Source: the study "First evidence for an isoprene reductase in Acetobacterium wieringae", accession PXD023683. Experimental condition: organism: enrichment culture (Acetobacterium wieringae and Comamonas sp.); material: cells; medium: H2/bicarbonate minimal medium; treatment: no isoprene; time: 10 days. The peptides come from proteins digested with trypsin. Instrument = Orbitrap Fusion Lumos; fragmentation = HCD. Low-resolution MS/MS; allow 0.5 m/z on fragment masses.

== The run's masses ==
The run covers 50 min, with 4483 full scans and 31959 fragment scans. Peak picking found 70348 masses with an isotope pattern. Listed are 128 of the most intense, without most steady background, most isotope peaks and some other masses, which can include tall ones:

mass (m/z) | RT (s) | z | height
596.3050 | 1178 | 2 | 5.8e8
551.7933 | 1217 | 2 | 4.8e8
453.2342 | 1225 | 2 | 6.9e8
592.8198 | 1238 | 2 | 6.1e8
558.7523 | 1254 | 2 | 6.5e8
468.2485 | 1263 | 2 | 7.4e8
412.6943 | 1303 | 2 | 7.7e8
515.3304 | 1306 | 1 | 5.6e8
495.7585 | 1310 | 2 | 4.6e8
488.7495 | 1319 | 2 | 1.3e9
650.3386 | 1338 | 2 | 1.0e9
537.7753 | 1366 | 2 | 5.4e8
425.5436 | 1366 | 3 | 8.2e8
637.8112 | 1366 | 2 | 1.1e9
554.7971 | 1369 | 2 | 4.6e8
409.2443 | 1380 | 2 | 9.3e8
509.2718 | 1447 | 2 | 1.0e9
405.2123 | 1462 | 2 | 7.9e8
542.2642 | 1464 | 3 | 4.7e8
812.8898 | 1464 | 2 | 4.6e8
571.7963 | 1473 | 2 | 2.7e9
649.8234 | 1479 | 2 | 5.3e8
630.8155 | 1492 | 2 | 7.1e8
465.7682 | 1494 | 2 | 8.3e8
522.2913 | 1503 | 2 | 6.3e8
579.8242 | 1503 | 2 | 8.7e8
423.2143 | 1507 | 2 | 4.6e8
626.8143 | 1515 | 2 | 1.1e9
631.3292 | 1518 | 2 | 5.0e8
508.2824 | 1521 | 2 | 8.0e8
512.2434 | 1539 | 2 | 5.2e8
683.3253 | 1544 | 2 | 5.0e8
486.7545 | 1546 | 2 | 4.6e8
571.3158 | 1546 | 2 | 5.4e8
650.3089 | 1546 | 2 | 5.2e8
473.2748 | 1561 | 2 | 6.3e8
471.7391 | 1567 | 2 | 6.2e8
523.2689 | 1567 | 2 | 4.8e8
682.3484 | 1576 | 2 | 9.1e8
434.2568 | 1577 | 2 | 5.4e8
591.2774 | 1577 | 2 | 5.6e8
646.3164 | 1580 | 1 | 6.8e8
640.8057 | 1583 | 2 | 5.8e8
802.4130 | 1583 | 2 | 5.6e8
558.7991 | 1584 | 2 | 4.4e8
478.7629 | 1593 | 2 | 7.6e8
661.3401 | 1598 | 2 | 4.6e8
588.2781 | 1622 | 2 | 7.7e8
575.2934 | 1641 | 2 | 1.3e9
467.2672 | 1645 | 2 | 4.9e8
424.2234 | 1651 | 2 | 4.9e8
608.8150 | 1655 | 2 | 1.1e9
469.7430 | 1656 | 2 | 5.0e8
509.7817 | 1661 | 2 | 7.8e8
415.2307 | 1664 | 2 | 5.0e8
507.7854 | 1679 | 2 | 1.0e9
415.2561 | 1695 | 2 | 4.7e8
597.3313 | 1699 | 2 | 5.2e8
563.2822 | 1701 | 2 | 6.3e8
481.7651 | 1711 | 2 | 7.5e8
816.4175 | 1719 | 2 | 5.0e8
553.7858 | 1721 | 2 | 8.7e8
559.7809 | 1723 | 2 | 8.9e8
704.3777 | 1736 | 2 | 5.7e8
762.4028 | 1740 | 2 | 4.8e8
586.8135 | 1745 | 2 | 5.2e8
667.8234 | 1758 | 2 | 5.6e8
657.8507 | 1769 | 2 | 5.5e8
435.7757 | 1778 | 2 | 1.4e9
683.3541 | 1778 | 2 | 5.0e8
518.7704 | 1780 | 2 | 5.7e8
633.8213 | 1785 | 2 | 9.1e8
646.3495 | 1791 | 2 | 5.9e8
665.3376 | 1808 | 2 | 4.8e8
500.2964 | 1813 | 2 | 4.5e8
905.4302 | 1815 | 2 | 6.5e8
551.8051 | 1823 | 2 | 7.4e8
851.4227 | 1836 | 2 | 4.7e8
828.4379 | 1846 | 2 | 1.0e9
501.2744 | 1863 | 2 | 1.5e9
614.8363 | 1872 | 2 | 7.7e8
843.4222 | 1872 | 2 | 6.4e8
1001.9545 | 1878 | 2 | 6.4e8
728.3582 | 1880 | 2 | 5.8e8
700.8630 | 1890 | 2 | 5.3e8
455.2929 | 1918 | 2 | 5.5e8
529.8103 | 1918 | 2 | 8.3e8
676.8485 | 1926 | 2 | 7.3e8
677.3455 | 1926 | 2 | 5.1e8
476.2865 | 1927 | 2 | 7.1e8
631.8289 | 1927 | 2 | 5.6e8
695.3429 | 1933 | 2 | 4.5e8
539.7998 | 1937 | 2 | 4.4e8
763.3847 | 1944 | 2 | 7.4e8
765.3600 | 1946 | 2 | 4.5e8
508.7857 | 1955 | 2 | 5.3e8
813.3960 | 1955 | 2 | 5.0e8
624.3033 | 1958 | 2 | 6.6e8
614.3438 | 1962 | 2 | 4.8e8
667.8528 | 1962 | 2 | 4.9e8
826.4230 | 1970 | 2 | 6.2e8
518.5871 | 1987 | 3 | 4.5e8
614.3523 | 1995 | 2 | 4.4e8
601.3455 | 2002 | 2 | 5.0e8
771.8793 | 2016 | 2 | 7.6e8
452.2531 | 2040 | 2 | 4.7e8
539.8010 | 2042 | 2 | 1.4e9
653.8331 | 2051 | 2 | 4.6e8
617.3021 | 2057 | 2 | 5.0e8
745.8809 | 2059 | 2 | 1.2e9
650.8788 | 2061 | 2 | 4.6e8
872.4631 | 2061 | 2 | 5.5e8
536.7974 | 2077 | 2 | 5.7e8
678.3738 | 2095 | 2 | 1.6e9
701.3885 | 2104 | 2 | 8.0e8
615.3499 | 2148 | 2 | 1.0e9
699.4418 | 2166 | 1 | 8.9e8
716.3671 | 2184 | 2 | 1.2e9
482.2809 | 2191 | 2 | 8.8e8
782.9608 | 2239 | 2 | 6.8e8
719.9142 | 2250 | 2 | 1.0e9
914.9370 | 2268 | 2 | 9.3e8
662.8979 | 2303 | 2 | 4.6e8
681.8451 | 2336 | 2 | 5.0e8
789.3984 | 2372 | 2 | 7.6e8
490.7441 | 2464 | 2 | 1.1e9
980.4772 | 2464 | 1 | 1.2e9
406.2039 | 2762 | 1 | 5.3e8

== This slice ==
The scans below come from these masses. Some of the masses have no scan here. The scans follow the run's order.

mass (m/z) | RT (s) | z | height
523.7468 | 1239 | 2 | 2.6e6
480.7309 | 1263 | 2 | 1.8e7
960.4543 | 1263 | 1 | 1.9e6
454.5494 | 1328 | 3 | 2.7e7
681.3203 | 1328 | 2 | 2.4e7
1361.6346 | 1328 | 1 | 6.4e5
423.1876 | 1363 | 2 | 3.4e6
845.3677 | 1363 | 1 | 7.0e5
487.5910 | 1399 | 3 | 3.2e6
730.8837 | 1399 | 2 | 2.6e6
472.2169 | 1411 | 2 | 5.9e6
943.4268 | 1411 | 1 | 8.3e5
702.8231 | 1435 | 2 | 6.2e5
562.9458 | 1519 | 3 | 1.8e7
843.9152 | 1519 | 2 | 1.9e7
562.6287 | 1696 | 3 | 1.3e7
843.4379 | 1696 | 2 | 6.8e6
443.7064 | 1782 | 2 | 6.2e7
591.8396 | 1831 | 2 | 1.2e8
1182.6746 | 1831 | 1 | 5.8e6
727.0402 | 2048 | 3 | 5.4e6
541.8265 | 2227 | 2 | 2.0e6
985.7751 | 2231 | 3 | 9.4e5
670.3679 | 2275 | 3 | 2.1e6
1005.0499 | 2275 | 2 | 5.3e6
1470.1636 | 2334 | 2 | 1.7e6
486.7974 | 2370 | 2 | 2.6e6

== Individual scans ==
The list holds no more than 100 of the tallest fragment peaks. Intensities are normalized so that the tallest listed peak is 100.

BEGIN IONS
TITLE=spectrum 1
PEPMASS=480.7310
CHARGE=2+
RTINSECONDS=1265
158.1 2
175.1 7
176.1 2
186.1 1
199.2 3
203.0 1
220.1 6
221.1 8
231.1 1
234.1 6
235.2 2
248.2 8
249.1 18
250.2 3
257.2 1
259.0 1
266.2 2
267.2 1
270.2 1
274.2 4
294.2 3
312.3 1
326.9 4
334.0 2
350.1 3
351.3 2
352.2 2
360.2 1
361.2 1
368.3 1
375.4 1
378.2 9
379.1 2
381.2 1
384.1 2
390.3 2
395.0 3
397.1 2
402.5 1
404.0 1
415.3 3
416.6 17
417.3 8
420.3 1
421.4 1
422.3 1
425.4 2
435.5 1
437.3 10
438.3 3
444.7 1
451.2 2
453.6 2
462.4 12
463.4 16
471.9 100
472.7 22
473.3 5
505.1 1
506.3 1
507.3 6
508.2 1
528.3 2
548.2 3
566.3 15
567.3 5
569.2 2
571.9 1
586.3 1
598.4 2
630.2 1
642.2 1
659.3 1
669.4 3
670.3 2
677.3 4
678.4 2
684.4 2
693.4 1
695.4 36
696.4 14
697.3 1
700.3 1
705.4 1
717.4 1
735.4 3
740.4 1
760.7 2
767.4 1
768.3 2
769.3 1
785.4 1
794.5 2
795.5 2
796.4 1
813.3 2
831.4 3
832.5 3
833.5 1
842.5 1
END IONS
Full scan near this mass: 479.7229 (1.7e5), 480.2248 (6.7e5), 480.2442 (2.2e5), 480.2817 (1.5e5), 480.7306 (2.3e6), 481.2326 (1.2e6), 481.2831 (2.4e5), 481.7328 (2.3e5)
Interpreted peaks: 175.1 (y1+ +R), 274.2 (y2+ +V), 437.3 (y3+ +Y), 566.3 (y4+ +E), 695.4 (y5+ +E), 832.5 (y6+ +H), 416.6 (y6++), 395.0 (b3+ +QHE), 548.2 (y4-H2O+), 677.3 (y5-H2O+), 248.2 (b2-H2O+), 249.1 (b2-NH3+), 378.2 (b3-NH3+), 507.3 (b4-NH3+), 669.4 (b5-H2O+), 471.9 (p-H2O++), 379.1 (b3-NH3+ iso1), 438.3 (y3+ iso1), 508.2 (b4-NH3+ iso1), 567.3 (y4+ iso1), 678.4 (y5-H2O+ iso1), 696.4 (y5+ iso1), 833.5 (y6+ iso1)
Best candidate: QHEEYVR, 0.99

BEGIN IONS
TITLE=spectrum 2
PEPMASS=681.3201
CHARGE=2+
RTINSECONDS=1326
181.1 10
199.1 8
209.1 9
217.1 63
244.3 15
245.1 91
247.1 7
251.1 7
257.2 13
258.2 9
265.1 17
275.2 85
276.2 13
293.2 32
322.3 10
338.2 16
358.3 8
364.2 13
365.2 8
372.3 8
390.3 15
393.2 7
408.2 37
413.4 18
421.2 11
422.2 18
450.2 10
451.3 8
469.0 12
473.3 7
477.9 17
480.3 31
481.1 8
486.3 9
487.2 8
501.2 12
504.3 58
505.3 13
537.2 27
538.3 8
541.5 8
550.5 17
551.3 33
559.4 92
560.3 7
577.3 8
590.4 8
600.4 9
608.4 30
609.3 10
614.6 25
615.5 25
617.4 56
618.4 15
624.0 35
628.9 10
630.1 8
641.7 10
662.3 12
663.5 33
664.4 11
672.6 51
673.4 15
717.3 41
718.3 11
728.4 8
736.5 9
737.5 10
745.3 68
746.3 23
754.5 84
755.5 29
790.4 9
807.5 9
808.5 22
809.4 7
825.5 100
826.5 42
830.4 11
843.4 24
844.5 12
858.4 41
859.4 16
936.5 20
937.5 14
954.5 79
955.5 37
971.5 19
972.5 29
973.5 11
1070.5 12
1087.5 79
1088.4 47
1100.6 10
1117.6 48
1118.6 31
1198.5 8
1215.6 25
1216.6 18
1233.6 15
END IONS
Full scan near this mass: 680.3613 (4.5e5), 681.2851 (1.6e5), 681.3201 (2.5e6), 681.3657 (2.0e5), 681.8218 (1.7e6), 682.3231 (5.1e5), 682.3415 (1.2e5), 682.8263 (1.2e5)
Interpreted peaks: 275.2 (y2+ +KK), 390.3 (y3+ +D), 504.3 (y4+ +N), 617.4 (y5+ +I), 754.5 (y6+ +H), 825.5 (y7+ +A), 413.4 (y7++), 954.5 (y8+ +E), 1117.6 (y9+ +Y), 559.4 (y9++), 624.0 (y10++ +E), 245.1 (b2+ +DE), 408.2 (b3+ +Y), 537.2 (b4+ +E), 745.3 (b6+ +AH), 858.4 (b7+ +I), 972.5 (b8+ +N), 1087.5 (b9+ +D), 1215.6 (b10+ +K), 257.2 (y2-H2O+), 372.3 (y3-H2O+), 486.3 (y4-H2O+), 600.4 (y5-NH3+), 736.5 (y6-H2O+), 807.5 (y7-H2O+), 808.5 (y7-NH3+), 936.5 (y8-H2O+), 1100.6 (y9-NH3+), 590.4 (b5-H2O+), 1070.5 (b9-NH3+), 1198.5 (b10-NH3+), 217.1 (a2+), 830.4 (a7+), 608.4 (b5+ or b10++), 672.6 (p-H2O++), 505.3 (y4+ iso1), 538.3 (b4+ iso1), 618.4 (y5+ iso1), 746.3 (b6+ iso1), 755.5 (y6+ iso1), 809.4 (y7-NH3+ iso1), 826.5 (y7+ iso1), 859.4 (b7+ iso1), 955.5 (y8+ iso1), 973.5 (b8+ iso1), 1088.4 (b9+ iso1), 1118.6 (y9+ iso1), 1216.6 (b10+ iso1)
Best candidate: DEYEAHINDKK, 0.99

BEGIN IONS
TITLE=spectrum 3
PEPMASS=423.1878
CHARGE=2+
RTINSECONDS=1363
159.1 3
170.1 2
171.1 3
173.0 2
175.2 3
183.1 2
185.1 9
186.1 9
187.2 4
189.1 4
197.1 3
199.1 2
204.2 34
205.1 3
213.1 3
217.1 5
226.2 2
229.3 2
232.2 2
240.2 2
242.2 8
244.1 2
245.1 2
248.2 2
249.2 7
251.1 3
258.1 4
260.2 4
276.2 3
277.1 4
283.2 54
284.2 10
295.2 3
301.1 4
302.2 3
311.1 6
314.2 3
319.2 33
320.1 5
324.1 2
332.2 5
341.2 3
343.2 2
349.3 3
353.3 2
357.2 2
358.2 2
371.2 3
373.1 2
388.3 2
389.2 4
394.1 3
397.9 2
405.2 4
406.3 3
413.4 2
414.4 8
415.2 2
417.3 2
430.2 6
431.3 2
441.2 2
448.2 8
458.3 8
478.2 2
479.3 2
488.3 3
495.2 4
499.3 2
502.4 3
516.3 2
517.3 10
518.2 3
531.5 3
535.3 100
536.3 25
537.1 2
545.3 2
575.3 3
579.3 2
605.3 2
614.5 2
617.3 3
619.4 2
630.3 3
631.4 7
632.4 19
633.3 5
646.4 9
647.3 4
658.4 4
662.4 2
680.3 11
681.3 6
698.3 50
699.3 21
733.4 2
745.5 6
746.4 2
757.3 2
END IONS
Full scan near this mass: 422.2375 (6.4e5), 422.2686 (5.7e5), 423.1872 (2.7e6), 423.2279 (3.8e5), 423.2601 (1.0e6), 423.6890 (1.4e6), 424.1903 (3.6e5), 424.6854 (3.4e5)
Interpreted peaks: 204.2 (y2+ +GK), 319.2 (y3+ +D), 448.2 (y4+ +E), 535.3 (y5+ +S), 698.3 (y6+ +Y), 311.1 (b2+ +FY), 699.3 (b6+), 186.1 (y2-H2O+), 301.1 (y3-H2O+), 430.2 (y4-H2O+), 517.3 (y5-H2O+), 680.3 (y6-H2O+), 283.2 (a2+), 414.4 (p-H2O++), 536.3 (y5+ iso1)
Best candidate: FYSEDGK, 0.99

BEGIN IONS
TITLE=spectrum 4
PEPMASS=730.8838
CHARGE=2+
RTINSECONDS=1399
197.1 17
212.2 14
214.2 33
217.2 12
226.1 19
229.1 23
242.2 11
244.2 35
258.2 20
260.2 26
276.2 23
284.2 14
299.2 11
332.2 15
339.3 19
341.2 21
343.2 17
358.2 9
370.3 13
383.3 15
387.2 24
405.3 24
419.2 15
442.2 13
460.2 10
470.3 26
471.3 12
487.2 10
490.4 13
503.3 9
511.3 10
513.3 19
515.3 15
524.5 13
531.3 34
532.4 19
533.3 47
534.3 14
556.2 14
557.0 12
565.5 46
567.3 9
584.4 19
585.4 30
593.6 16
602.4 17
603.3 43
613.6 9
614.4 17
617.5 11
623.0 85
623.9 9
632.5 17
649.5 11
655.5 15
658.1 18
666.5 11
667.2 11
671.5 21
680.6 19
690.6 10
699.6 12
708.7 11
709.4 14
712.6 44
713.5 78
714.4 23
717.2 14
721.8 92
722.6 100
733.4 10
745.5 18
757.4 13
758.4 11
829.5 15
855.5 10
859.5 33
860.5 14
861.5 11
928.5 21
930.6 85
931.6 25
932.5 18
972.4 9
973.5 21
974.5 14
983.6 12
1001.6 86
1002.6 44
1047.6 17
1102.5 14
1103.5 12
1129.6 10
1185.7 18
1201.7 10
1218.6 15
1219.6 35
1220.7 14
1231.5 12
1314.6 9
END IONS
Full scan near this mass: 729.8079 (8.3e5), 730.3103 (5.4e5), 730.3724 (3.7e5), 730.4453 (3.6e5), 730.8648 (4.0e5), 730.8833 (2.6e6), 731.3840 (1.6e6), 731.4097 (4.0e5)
Interpreted peaks: 276.2 (y2+ +EK), 405.3 (y3+ +E), 533.3 (y4+ +K), 632.5 (y5+ +V), 745.5 (y6+ +L), 859.5 (y7+ +N), 930.6 (y8+ +A), 1001.6 (y9+ +A), 1129.6 (y10+ +K), 565.5 (y10++), 623.0 (y11++ +D), 680.6 (y12++ +D), 217.2 (b2+ +TD), 332.2 (b3+ +D), 460.2 (b4+ +K), 531.3 (b5+ +A), 602.4 (b6+ +A), 829.5 (b8+ +NL), 928.5 (b9+ +V), 1185.7 (b11+ +KE), 1314.6 (b12+ +E), 258.2 (y2-H2O+), 387.2 (y3-H2O+), 515.3 (y4-H2O+), 983.6 (y9-H2O+), 442.2 (b4-H2O+), 513.3 (b5-H2O+), 503.3 (a5+), 721.8 (p-H2O++), 534.3 (y4+ iso1), 860.5 (y7+ iso1), 931.6 (y8+ iso1), 1002.6 (y9+ iso1)
Best candidate: TDDKAANLVKEEK, 0.99

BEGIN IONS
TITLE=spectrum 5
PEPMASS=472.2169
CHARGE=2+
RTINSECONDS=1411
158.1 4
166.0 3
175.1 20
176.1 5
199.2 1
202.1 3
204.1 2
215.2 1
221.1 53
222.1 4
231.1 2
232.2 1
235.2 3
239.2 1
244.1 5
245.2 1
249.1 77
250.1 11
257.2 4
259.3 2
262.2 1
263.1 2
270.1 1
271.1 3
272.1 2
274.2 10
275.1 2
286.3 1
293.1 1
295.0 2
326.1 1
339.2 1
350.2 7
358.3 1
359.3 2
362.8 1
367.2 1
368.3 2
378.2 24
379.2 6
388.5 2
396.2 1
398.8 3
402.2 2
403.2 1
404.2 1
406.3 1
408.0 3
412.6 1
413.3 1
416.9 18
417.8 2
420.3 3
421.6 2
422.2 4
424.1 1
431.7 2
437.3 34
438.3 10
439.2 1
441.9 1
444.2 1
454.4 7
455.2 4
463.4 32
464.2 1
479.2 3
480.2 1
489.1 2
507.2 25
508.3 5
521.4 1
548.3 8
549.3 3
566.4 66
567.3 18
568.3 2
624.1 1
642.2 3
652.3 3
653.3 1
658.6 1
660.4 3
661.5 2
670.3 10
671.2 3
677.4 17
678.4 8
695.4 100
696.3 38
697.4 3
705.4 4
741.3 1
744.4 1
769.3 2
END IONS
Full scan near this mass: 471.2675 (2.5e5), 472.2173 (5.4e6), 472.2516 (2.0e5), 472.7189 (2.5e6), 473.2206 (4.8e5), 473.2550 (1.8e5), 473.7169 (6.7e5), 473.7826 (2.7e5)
Relative to scan 1, the neutral mass is about 17.03 Da lighter. The peaks in common include scan 1's y1+, y2+, y3+, y4+, y5+ and y6++. Moved by the same mass: that scan's b3+ to 378.2.
Interpreted peaks: 175.1 (y1+ +R), 274.2 (y2+ +V), 437.3 (y3+ +Y), 566.4 (y4+ +E), 695.4 (y5+ +E), 416.9 (y6++ +H), 249.1 (b2+ +[Gln->pyro-Glu]-QH), 378.2 (b3+ +E), 507.2 (b4+ +E), 670.3 (b5+ +Y), 158.1 (y1-NH3+), 257.2 (y2-NH3+), 420.3 (y3-NH3+), 548.3 (y4-H2O+), 677.4 (y5-H2O+), 231.1 (b2-H2O+), 652.3 (b5-H2O+), 221.1 (a2+), 350.2 (a3+), 463.4 (p-H2O++), 379.2 (b3+ iso1), 438.3 (y3+ iso1), 508.3 (b4+ iso1), 567.3 (y4+ iso1), 671.2 (b5+ iso1), 696.3 (y5+ iso1)
Best candidate: [Gln->pyro-Glu]-QHEEYVR, 0.99

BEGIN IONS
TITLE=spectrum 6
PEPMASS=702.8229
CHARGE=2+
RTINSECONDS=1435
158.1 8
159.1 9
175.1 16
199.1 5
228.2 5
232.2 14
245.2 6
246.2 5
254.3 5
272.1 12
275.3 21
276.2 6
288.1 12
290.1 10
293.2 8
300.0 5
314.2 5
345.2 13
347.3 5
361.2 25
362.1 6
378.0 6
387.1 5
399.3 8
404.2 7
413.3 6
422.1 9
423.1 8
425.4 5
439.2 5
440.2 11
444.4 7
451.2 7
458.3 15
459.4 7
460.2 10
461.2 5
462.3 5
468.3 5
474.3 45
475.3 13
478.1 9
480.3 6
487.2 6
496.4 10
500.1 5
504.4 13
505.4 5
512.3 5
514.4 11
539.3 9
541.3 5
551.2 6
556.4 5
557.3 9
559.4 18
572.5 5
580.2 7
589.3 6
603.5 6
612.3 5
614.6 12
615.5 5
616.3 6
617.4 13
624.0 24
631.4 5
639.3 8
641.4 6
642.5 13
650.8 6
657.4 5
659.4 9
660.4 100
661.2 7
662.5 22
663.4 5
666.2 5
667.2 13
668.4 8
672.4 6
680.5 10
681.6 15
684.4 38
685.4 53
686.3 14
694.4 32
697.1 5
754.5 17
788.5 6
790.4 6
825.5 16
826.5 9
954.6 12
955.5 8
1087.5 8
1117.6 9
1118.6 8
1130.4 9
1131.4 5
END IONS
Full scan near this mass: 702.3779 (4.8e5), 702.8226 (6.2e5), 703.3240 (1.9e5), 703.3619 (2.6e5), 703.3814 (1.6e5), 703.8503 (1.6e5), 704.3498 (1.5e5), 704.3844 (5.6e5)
Compared with scan 2, the neutral mass is about 43.01 Da heavier. The peaks in common include scan 2's y5+, y6+, y7+, y7++, y8+, y9+, y9++ and y10++. Moved by the same mass: scan 2's b2+ to 288.1, b3+ to 451.2, b4+ to 580.2, b6+ to 788.5, b9+ to 1130.4.
Interpreted peaks: 275.3 (y2+ +KK), 504.4 (y4+ +ND), 617.4 (y5+ +I), 754.5 (y6+ +H), 825.5 (y7+ +A), 413.3 (y7++), 954.6 (y8+ +E), 478.1 (y8++), 1117.6 (y9+ +Y), 559.4 (y9++), 624.0 (y10++ +E), 159.1 (b1+ +[Carbamyl]-D), 288.1 (b2+ +E), 451.2 (b3+ +Y), 580.2 (b4+ +E), 788.5 (b6+ +AH), 1130.4 (b9+ +IND), 505.4 (y4+ iso1), 826.5 (y7+ iso1), 955.5 (y8+ iso1), 1118.6 (y9+ iso1), 1131.4 (b9+ iso1)
Best candidate: [Carbamyl]-DEYEAHINDKK, 0.85

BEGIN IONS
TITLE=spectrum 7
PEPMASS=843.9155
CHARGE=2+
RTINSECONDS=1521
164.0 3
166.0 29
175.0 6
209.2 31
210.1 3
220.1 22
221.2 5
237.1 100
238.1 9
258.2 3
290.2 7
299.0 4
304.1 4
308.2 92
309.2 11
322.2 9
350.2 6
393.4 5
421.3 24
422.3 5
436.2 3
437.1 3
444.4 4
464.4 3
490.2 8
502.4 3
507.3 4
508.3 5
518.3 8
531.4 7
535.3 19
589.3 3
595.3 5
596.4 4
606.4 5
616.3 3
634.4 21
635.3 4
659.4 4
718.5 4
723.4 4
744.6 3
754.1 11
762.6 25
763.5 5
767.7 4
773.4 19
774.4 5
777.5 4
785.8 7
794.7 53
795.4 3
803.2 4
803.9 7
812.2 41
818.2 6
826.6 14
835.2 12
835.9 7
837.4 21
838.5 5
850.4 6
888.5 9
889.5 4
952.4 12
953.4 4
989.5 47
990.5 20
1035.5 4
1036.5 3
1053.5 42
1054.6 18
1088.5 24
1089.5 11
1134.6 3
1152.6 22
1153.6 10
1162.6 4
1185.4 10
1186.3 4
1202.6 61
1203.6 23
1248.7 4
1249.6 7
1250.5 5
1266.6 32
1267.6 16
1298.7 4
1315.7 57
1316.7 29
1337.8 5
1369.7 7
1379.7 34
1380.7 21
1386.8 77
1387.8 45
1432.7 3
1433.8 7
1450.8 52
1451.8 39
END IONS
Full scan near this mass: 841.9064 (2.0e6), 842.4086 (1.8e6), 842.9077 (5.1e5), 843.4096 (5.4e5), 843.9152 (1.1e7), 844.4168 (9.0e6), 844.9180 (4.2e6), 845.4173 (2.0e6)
Interpreted peaks: 175.0 (y1+ +R), 322.2 (y2+ +M[Oxidation]), 508.3 (y4+ +SV), 595.3 (y5+ +S), 723.4 (y6+ +Q), 837.4 (y7+ +N), 952.4 (y8+ +D), 1053.5 (y9+ +T), 1152.6 (y10+ +V), 1266.6 (y11+ +N), 1379.7 (y12+ +L), 1450.8 (y13+ +A), 794.7 (y14++ +H), 237.1 (b2+ +VH), 308.2 (b3+ +A), 535.3 (b5+ +LN), 634.4 (b6+ +V), 850.4 (b8+ +TD), 304.1 (y2-H2O+), 490.2 (y4-H2O+), 1035.5 (y9-H2O+), 1134.6 (y10-H2O+), 1432.7 (y13-H2O+), 1433.8 (y13-NH3+), 290.2 (b3-H2O+), 518.3 (b5-NH3+), 718.5 (b7-NH3+), 1162.6 (b11-NH3+), 209.2 (a2+), 507.3 (a5+), 606.4 (a6+), 421.3 (y3+ or b4+), 835.2 (p-H2O++), 635.3 (b6+ iso1), 838.5 (y7+ iso1), 953.4 (y8+ iso1), 1054.6 (y9+ iso1), 1153.6 (y10+ iso1), 1267.6 (y11+ iso1), 1380.7 (y12+ iso1), 1451.8 (y13+ iso1)
Best candidate: VHALNVTDNQSSVM[Oxidation]R, 0.99

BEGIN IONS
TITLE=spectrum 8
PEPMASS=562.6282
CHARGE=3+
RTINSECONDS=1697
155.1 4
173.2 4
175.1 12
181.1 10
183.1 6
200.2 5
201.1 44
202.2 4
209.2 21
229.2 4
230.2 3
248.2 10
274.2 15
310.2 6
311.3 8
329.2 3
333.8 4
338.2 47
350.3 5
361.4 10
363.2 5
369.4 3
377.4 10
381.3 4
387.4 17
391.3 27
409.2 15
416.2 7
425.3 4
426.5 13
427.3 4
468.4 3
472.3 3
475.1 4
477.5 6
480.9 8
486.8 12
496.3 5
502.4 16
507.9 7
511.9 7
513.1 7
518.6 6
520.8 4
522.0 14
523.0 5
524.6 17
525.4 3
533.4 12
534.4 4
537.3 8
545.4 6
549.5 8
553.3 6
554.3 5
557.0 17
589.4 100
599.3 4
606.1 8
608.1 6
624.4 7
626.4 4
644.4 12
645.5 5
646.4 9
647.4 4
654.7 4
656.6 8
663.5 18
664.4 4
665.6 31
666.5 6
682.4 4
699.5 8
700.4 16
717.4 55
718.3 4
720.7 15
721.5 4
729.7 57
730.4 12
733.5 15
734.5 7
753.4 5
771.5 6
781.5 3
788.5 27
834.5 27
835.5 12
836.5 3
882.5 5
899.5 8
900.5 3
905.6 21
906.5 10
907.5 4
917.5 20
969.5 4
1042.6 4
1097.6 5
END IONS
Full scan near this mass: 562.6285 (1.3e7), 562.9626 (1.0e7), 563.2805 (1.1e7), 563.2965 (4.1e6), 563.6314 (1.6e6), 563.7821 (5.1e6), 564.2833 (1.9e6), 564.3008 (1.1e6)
Interpreted peaks: 248.2 (y2+ +TK), 361.4 (y3+ +L), 181.1 (y3++), 533.4 (y5+ +GD), 646.4 (y6+ +I), 733.5 (y7+ +S), 834.5 (y8+ +T), 905.6 (y9+ +A), 1042.6 (y10+ +H), 522.0 (y10++), 665.6 (y13++ +DTA), 729.7 (y14++ +K), 486.8 (y14+++), 524.6 (y15+++ +I), 229.2 (b2+ +DI), 472.3 (b4+ +KD), 644.4 (b6+ +TA), 781.5 (b7+ +H), 391.3 (b7++), 520.8 (b10++ +ATS), 663.5 (b13++ +IGD), 626.4 (b6-H2O+), 201.1 (a2+), 557.0 (p-H2O+++), 534.4 (y5+ iso1), 645.5 (b6+ iso1), 647.4 (y6+ iso1), 734.5 (y7+ iso1), 835.5 (y8+ iso1), 906.5 (y9+ iso1)
Best candidate: DIKDTAHATSIGDLTK, 0.99

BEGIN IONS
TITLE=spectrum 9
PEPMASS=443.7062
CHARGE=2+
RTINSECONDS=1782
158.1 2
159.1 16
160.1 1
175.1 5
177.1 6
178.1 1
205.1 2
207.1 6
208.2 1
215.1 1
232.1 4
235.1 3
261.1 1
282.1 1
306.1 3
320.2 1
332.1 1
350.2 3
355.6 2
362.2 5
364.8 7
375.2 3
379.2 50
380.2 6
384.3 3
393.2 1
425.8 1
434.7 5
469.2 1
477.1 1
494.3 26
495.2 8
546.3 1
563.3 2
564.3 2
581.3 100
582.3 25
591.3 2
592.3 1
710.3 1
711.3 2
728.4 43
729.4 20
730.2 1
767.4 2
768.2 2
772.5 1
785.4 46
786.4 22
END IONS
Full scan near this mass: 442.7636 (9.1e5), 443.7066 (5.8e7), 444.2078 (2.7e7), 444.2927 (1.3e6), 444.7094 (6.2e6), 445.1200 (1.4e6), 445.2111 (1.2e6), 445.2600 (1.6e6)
Interpreted peaks: 175.1 (y1+ +R), 232.1 (y2+ +G), 379.2 (y3+ +F), 494.3 (y4+ +D), 581.3 (y5+ +S), 728.4 (y6+ +F), 364.8 (y6++), 785.4 (y7+ +G), 159.1 (b2+ +TG), 306.1 (b3+ +F), 158.1 (y1-NH3+), 362.2 (y3-NH3+), 563.3 (y5-H2O+), 711.3 (y6-NH3+), 375.2 (b4-H2O+), 434.7 (p-H2O++), 380.2 (y3+ iso1), 495.2 (y4+ iso1), 582.3 (y5+ iso1), 729.4 (y6+ iso1), 786.4 (y7+ iso1)
Best candidate: TGFSDFGR, 0.99

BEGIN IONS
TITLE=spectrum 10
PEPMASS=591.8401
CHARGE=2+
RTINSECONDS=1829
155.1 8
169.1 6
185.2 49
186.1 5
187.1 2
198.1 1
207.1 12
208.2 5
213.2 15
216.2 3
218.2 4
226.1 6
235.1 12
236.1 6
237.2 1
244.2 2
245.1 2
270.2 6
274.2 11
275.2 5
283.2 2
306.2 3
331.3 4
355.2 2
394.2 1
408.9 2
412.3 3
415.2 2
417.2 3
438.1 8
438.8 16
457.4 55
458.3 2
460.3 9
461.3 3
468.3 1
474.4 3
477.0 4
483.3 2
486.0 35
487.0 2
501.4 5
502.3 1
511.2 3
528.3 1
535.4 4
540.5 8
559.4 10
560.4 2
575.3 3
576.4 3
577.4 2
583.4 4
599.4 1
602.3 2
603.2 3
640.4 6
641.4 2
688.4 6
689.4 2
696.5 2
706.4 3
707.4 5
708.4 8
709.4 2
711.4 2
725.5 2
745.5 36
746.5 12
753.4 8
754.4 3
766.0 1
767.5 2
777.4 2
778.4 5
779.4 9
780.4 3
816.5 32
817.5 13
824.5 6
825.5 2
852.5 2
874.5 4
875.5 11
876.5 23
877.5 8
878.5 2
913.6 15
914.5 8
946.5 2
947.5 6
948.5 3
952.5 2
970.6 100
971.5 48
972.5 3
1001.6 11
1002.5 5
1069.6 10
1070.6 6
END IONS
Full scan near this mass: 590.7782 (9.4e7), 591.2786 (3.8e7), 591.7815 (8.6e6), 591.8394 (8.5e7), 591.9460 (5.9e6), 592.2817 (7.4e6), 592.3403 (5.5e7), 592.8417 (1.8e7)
Interpreted peaks: 218.2 (y2+ +AK), 331.3 (y3+ +I), 460.3 (y4+ +E), 559.4 (y5+ +V), 688.4 (y6+ +E), 745.5 (y7+ +G), 816.5 (y8+ +A), 913.6 (y9+ +P), 457.4 (y9++), 970.6 (y10+ +G), 486.0 (y10++), 1069.6 (y11+ +V), 213.2 (b2+ +IV), 270.2 (b3+ +G), 852.5 (b9+), 952.5 (y10-H2O+), 947.5 (b10-H2O+), 185.2 (a2+), 824.5 (a9+), 461.3 (y4+ iso1), 560.4 (y5+ iso1), 689.4 (y6+ iso1), 746.5 (y7+ iso1), 817.5 (y8+ iso1), 914.5 (y9+ iso1), 948.5 (b10-H2O+ iso1), 971.5 (y10+ iso1), 1070.6 (y11+ iso1)
Best candidate: IVGPAGEVEIAK, 0.99

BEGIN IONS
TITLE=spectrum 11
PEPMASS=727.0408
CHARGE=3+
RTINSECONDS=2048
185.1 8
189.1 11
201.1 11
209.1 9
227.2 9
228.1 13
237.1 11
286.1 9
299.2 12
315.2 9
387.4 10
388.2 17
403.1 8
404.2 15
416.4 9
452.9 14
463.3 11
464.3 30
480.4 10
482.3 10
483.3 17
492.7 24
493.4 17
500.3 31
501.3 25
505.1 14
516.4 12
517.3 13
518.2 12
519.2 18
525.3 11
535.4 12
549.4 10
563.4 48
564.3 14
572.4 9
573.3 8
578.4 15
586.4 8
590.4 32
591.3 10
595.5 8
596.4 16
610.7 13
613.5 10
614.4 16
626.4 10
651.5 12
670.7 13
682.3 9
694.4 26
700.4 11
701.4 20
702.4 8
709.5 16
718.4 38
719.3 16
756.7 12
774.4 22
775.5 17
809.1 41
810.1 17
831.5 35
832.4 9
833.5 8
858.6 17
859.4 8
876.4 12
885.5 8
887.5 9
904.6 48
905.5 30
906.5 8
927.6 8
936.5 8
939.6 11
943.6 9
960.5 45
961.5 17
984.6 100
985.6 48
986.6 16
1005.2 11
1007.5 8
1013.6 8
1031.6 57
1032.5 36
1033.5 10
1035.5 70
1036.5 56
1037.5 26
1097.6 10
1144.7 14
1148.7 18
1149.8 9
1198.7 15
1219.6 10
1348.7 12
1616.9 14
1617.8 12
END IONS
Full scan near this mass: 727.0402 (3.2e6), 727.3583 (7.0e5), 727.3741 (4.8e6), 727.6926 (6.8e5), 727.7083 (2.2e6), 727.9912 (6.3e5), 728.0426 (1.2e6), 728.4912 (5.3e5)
Interpreted peaks: 404.2 (y3+ +KEK), 519.2 (y4+ +D), 590.4 (y5+ +A), 718.4 (y6+ +Q), 831.5 (y7+ +L), 416.4 (y7++), 960.5 (y8+ +E), 1031.6 (y9+ +A), 516.4 (y9++), 1144.7 (y10+ +I), 1616.9 (y14+), 809.1 (y14++), 858.6 (y15++ +V), 1005.2 (y18++ +GVH), 670.7 (y18+++), 228.1 (b3+ +VAG), 464.3 (b5+ +VH), 563.4 (b6+ +V), 388.2 (b8++ +PD), 904.6 (b9+ +E), 452.9 (b9++), 1035.5 (b10+ +M), 1148.7 (b11+ +I), 1219.6 (b12+ +A), 610.7 (b12++), 1348.7 (b13+ +E), 572.4 (y5-H2O+), 700.4 (y6-H2O+), 701.4 (y6-NH3+), 299.2 (a4+), 535.4 (a6+), 564.3 (b6+ iso1), 591.3 (y5+ iso1), 702.4 (y6-NH3+ iso1), 719.3 (y6+ iso1), 832.4 (y7+ iso1), 905.5 (b9+ iso1), 961.5 (y8+ iso1), 1032.5 (y9+ iso1), 1036.5 (b10+ iso1), 1149.8 (b11+ iso1), 1617.8 (y14+ iso1)
Best candidate: VAGVHVPDEMIAELQADKEK, 0.99

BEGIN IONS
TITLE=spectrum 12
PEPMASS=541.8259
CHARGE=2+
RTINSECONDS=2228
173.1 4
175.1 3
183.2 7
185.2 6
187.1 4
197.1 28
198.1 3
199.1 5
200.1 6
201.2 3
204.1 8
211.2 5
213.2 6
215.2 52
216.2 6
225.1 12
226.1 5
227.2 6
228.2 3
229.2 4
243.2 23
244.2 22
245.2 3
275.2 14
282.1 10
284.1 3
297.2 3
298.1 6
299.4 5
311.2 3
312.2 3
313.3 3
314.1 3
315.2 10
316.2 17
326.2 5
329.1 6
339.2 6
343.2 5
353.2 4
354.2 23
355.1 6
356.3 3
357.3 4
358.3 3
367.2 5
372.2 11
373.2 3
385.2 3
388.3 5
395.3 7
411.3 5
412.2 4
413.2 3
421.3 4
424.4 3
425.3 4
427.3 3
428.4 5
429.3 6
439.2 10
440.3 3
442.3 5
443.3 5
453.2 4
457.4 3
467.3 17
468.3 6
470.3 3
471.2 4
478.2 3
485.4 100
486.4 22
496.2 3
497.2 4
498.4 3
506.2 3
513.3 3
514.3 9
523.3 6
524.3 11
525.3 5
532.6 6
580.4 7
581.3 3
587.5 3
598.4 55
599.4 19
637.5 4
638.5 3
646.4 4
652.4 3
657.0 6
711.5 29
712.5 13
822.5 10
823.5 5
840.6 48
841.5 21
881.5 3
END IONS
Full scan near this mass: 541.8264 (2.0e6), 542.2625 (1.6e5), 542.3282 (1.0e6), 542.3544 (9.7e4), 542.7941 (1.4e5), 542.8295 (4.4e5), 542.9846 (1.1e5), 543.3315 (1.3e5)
Interpreted peaks: 204.1 (y2+ +GK), 275.2 (y3+ +A), 388.3 (y4+ +L), 485.4 (y5+ +P), 598.4 (y6+ +L), 711.5 (y7+ +I), 840.6 (y8+ +E), 243.2 (b2+ +EI), 372.2 (b3+ +E), 187.1 (y2-NH3+), 822.5 (y8-H2O+), 225.1 (b2-H2O+), 354.2 (b3-H2O+), 467.3 (b4-H2O+), 215.2 (a2+), 355.1 (b3-H2O+ iso1), 373.2 (b3+ iso1), 468.3 (b4-H2O+ iso1), 486.4 (y5+ iso1), 599.4 (y6+ iso1), 712.5 (y7+ iso1), 841.5 (y8+ iso1)
Best candidate: EIEILPLAGK, 0.99

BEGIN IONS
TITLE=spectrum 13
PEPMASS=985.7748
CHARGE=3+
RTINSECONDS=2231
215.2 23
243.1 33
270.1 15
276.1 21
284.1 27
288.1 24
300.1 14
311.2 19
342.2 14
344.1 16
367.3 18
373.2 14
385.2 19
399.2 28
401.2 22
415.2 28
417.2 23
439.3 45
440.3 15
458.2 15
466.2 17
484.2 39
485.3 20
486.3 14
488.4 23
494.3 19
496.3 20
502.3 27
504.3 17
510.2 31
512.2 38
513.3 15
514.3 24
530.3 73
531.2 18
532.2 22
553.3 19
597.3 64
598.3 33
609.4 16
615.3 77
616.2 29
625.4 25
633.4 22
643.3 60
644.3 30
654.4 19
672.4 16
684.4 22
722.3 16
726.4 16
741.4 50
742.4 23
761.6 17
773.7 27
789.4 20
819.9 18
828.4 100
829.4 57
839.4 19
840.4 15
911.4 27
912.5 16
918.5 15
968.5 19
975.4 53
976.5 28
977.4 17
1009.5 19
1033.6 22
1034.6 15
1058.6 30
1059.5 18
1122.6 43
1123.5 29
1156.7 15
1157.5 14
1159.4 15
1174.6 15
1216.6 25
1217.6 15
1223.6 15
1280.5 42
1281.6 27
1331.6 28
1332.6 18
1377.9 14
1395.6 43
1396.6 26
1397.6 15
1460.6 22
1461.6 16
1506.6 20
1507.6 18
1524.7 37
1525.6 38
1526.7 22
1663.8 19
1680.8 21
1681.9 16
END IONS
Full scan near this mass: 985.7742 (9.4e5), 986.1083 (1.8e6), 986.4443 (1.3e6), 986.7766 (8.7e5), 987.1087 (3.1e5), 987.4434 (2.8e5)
Interpreted peaks: 276.1 (y2+ +EK), 439.3 (y3+ +Y), 510.2 (y4+ +A), 597.3 (y5+ +S), 684.4 (y6+ +S), 741.4 (y7+ +G), 828.4 (y8+ +S), 975.4 (y9+ +M[Oxidation]), 488.4 (y9++), 1122.6 (y10+ +F), 1223.6 (y11+ +T), 1280.5 (y12+ +G), 1395.6 (y13+ +D), 1524.7 (y14+ +E), 1680.8 (y16+ +GV), 243.1 (b2+ +LE), 300.1 (b3+ +G), 415.2 (b4+ +D), 530.3 (b5+ +D), 643.3 (b6+ +I), 839.4 (b8+ +PV), 1174.6 (b11+ +STF), 512.2 (b5-H2O+), 722.3 (b7-H2O+), 1009.5 (b10-H2O+), 1331.6 (b26-H2O++), 215.2 (a2+), 502.3 (a5+), 615.3 (a6+), 440.3 (y3+ iso1), 513.3 (b5-H2O+ iso1), 531.2 (b5+ iso1), 598.3 (y5+ iso1), 644.3 (b6+ iso1), 742.4 (y7+ iso1), 829.4 (y8+ iso1), 976.5 (y9+ iso1), 1123.5 (y10+ iso1), 1281.6 (y12+ iso1), 1396.6 (y13+ iso1), 1525.6 (y14+ iso1), 1681.9 (y16+ iso1)
Best candidate: LEGDDIPVSTFTGVEDGTFM[Oxidation]SGSSAYEK, 0.99

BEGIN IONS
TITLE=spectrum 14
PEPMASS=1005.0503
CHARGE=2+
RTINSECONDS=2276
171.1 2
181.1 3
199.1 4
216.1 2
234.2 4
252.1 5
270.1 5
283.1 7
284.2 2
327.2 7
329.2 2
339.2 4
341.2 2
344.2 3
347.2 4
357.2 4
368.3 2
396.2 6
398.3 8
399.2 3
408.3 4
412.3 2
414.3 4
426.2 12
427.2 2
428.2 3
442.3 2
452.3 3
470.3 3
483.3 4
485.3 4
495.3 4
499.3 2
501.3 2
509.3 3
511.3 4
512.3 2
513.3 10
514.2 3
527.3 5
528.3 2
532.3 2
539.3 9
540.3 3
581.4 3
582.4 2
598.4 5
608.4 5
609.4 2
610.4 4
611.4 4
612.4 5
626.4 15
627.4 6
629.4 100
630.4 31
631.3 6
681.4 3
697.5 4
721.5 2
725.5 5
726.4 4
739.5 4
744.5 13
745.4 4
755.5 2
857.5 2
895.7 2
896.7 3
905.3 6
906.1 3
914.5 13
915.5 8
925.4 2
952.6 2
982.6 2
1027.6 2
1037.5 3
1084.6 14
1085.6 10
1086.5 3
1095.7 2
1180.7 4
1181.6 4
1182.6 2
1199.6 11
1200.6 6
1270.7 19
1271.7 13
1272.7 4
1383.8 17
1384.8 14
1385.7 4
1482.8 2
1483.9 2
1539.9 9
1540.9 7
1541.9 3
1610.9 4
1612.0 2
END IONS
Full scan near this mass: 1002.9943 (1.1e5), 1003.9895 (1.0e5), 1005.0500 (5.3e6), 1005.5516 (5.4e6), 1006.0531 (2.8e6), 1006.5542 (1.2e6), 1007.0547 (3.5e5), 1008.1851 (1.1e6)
Interpreted peaks: 234.2 (y2+ +SK), 347.2 (y3+ +I), 532.3 (y5+ +GQ), 629.4 (y6+ +P), 744.5 (y7+ +D), 857.5 (y8+ +I), 914.5 (y9+ +G), 1027.6 (y10+ +L), 1084.6 (y11+ +G), 1199.6 (y12+ +D), 1270.7 (y13+ +A), 1383.8 (y14+ +I), 1482.8 (y15+ +V), 1539.9 (y16+ +G), 1610.9 (y17+ +A), 399.2 (b4+), 470.3 (b5+ +A), 527.3 (b6+ +G), 626.4 (b7+ +V), 739.5 (b8+ +I), 982.6 (b11+ +ADG), 1095.7 (b12+ +L), 329.2 (y3-H2O+), 611.4 (y6-H2O+), 612.4 (y6-NH3+), 1181.6 (y12-H2O+), 452.3 (b5-H2O+), 509.3 (b6-H2O+), 608.4 (b7-H2O+), 721.5 (b8-H2O+), 598.4 (a7+), 528.3 (b6+ iso1), 627.4 (b7+ iso1), 630.4 (y6+ iso1), 745.4 (y7+ iso1), 915.5 (y9+ iso1), 1085.6 (y11+ iso1), 1200.6 (y12+ iso1), 1271.7 (y13+ iso1), 1384.8 (y14+ iso1), 1483.9 (y15+ iso1), 1540.9 (y16+ iso1), 1612.0 (y17+ iso1)
Best candidate: ISPTAGVIADGLGIDPGQISK, 0.99

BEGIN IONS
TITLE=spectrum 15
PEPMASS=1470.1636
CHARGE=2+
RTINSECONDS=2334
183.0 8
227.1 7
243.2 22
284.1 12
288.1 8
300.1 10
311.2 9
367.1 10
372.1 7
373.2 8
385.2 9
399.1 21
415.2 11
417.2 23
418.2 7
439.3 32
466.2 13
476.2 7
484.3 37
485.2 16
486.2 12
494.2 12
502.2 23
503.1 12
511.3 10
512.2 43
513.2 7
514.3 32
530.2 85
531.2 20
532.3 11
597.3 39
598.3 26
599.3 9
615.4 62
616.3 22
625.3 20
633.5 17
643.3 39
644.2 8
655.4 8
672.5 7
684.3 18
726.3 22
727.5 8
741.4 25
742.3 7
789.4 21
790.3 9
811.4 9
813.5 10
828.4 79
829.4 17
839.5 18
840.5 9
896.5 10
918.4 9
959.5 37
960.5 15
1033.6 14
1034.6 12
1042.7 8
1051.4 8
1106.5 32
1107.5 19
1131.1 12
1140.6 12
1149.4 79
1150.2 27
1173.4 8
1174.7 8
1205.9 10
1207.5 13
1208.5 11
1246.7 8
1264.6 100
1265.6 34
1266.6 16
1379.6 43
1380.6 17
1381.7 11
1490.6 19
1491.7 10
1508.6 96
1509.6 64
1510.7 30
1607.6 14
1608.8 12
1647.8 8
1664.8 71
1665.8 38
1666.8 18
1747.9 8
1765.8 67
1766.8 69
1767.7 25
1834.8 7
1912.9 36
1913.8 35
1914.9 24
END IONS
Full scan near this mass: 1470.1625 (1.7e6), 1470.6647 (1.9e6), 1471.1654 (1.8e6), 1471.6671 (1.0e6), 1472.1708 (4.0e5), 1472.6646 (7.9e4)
Compared with scan 13, the neutral mass is about 15.99 Da lighter. Recurring here: that scan's b6+, b8+, b11+, y3+, y5+, y6+, y7+ and y8+. Shifted by that mass: that scan's y9+ to 959.5, y10+ to 1106.5, y11+ to 1207.5, y12+ to 1264.6, y13+ to 1379.6.
Interpreted peaks: 439.3 (y3+ +YEK), 597.3 (y5+ +SA), 684.3 (y6+ +S), 741.4 (y7+ +G), 828.4 (y8+ +S), 959.5 (y9+ +M), 1106.5 (y10+ +F), 1207.5 (y11+ +T), 1264.6 (y12+ +G), 1379.6 (y13+ +D), 1508.6 (y14+ +E), 1607.6 (y15+ +V), 1664.8 (y16+ +G), 1765.8 (y17+ +T), 1912.9 (y18+ +F), 1149.4 (y22++), 243.2 (b2+ +LE), 300.1 (b3+ +G), 415.2 (b4+ +D), 530.2 (b5+ +D), 643.3 (b6+ +I), 839.5 (b8+ +PV), 1174.7 (b11+ +STF), 1246.7 (y12-H2O+), 1490.6 (y14-H2O+), 512.2 (b5-H2O+), 625.3 (b6-H2O+), 502.2 (a5+), 615.4 (a6+), 811.4 (a8+), 531.2 (b5+ iso1), 644.2 (b6+ iso1), 742.3 (y7+ iso1), 829.4 (y8+ iso1), 840.5 (b8+ iso1), 960.5 (y9+ iso1), 1107.5 (y10+ iso1), 1208.5 (y11+ iso1), 1265.6 (y12+ iso1), 1380.6 (y13+ iso1), 1491.7 (y14-H2O+ iso1), 1509.6 (y14+ iso1), 1608.8 (y15+ iso1), 1665.8 (y16+ iso1), 1766.8 (y17+ iso1), 1913.8 (y18+ iso1)
Best candidate: LEGDDIPVSTFTGVEDGTFMSGSSAYEK, 0.99

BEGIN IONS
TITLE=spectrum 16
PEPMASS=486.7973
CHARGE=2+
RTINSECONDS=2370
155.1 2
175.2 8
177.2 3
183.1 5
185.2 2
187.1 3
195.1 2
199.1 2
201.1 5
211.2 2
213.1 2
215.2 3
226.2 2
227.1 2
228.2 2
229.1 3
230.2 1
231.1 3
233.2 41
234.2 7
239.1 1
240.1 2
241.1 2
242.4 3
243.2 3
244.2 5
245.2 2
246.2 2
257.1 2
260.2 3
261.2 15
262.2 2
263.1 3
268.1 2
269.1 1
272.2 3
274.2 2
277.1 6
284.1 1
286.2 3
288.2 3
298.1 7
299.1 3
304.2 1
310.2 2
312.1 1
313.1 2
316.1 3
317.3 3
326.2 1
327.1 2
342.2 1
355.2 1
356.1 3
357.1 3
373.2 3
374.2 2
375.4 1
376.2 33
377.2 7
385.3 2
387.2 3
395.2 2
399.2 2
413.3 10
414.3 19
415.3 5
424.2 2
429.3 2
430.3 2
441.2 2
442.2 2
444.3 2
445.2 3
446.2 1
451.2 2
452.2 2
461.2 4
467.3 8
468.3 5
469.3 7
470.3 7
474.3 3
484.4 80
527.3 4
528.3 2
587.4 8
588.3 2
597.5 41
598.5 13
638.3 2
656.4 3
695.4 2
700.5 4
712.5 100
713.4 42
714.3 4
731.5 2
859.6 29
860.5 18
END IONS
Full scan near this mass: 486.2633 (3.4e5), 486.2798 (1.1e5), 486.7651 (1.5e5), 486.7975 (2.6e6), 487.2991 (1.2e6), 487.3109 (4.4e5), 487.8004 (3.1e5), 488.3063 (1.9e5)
Interpreted peaks: 175.2 (y1+ +R), 387.2 (y3+ +LV), 484.4 (y4+ +P), 597.5 (y5+ +I), 712.5 (y6+ +D), 859.6 (y7+ +F), 261.2 (b2+ +LF), 376.2 (b3+ +D), 467.3 (y4-NH3+), 233.2 (a2+), 377.2 (b3+ iso1), 598.5 (y5+ iso1), 713.4 (y6+ iso1), 860.5 (y7+ iso1)
Best candidate: LFDIPLVR, 0.95

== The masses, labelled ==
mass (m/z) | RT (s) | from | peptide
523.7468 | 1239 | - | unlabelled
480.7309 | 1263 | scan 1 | QHEEYVR
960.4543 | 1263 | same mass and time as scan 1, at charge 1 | QHEEYVR
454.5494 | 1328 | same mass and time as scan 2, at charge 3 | DEYEAHINDKK
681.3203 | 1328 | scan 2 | DEYEAHINDKK
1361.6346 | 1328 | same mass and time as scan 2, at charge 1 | DEYEAHINDKK
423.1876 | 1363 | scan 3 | FYSEDGK
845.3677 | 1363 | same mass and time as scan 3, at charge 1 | FYSEDGK
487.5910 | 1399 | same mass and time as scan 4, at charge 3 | TDDKAANLVKEEK
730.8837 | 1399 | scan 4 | TDDKAANLVKEEK
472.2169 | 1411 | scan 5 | [Gln->pyro-Glu]-QHEEYVR
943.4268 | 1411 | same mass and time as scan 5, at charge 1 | [Gln->pyro-Glu]-QHEEYVR
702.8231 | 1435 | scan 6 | [Carbamyl]-DEYEAHINDKK
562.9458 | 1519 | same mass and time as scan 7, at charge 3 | VHALNVTDNQSSVM[Oxidation]R
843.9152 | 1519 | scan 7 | VHALNVTDNQSSVM[Oxidation]R
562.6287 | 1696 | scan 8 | DIKDTAHATSIGDLTK
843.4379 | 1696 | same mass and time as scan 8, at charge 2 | DIKDTAHATSIGDLTK
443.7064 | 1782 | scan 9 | TGFSDFGR
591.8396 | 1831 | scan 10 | IVGPAGEVEIAK
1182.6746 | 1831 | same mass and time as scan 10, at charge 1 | IVGPAGEVEIAK
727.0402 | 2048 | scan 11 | VAGVHVPDEMIAELQADKEK
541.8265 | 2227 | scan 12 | EIEILPLAGK
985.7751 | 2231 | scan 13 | LEGDDIPVSTFTGVEDGTFM[Oxidation]SGSSAYEK
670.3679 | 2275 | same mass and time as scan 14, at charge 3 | ISPTAGVIADGLGIDPGQISK
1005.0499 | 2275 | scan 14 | ISPTAGVIADGLGIDPGQISK
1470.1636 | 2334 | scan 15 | LEGDDIPVSTFTGVEDGTFMSGSSAYEK
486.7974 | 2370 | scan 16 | LFDIPLVR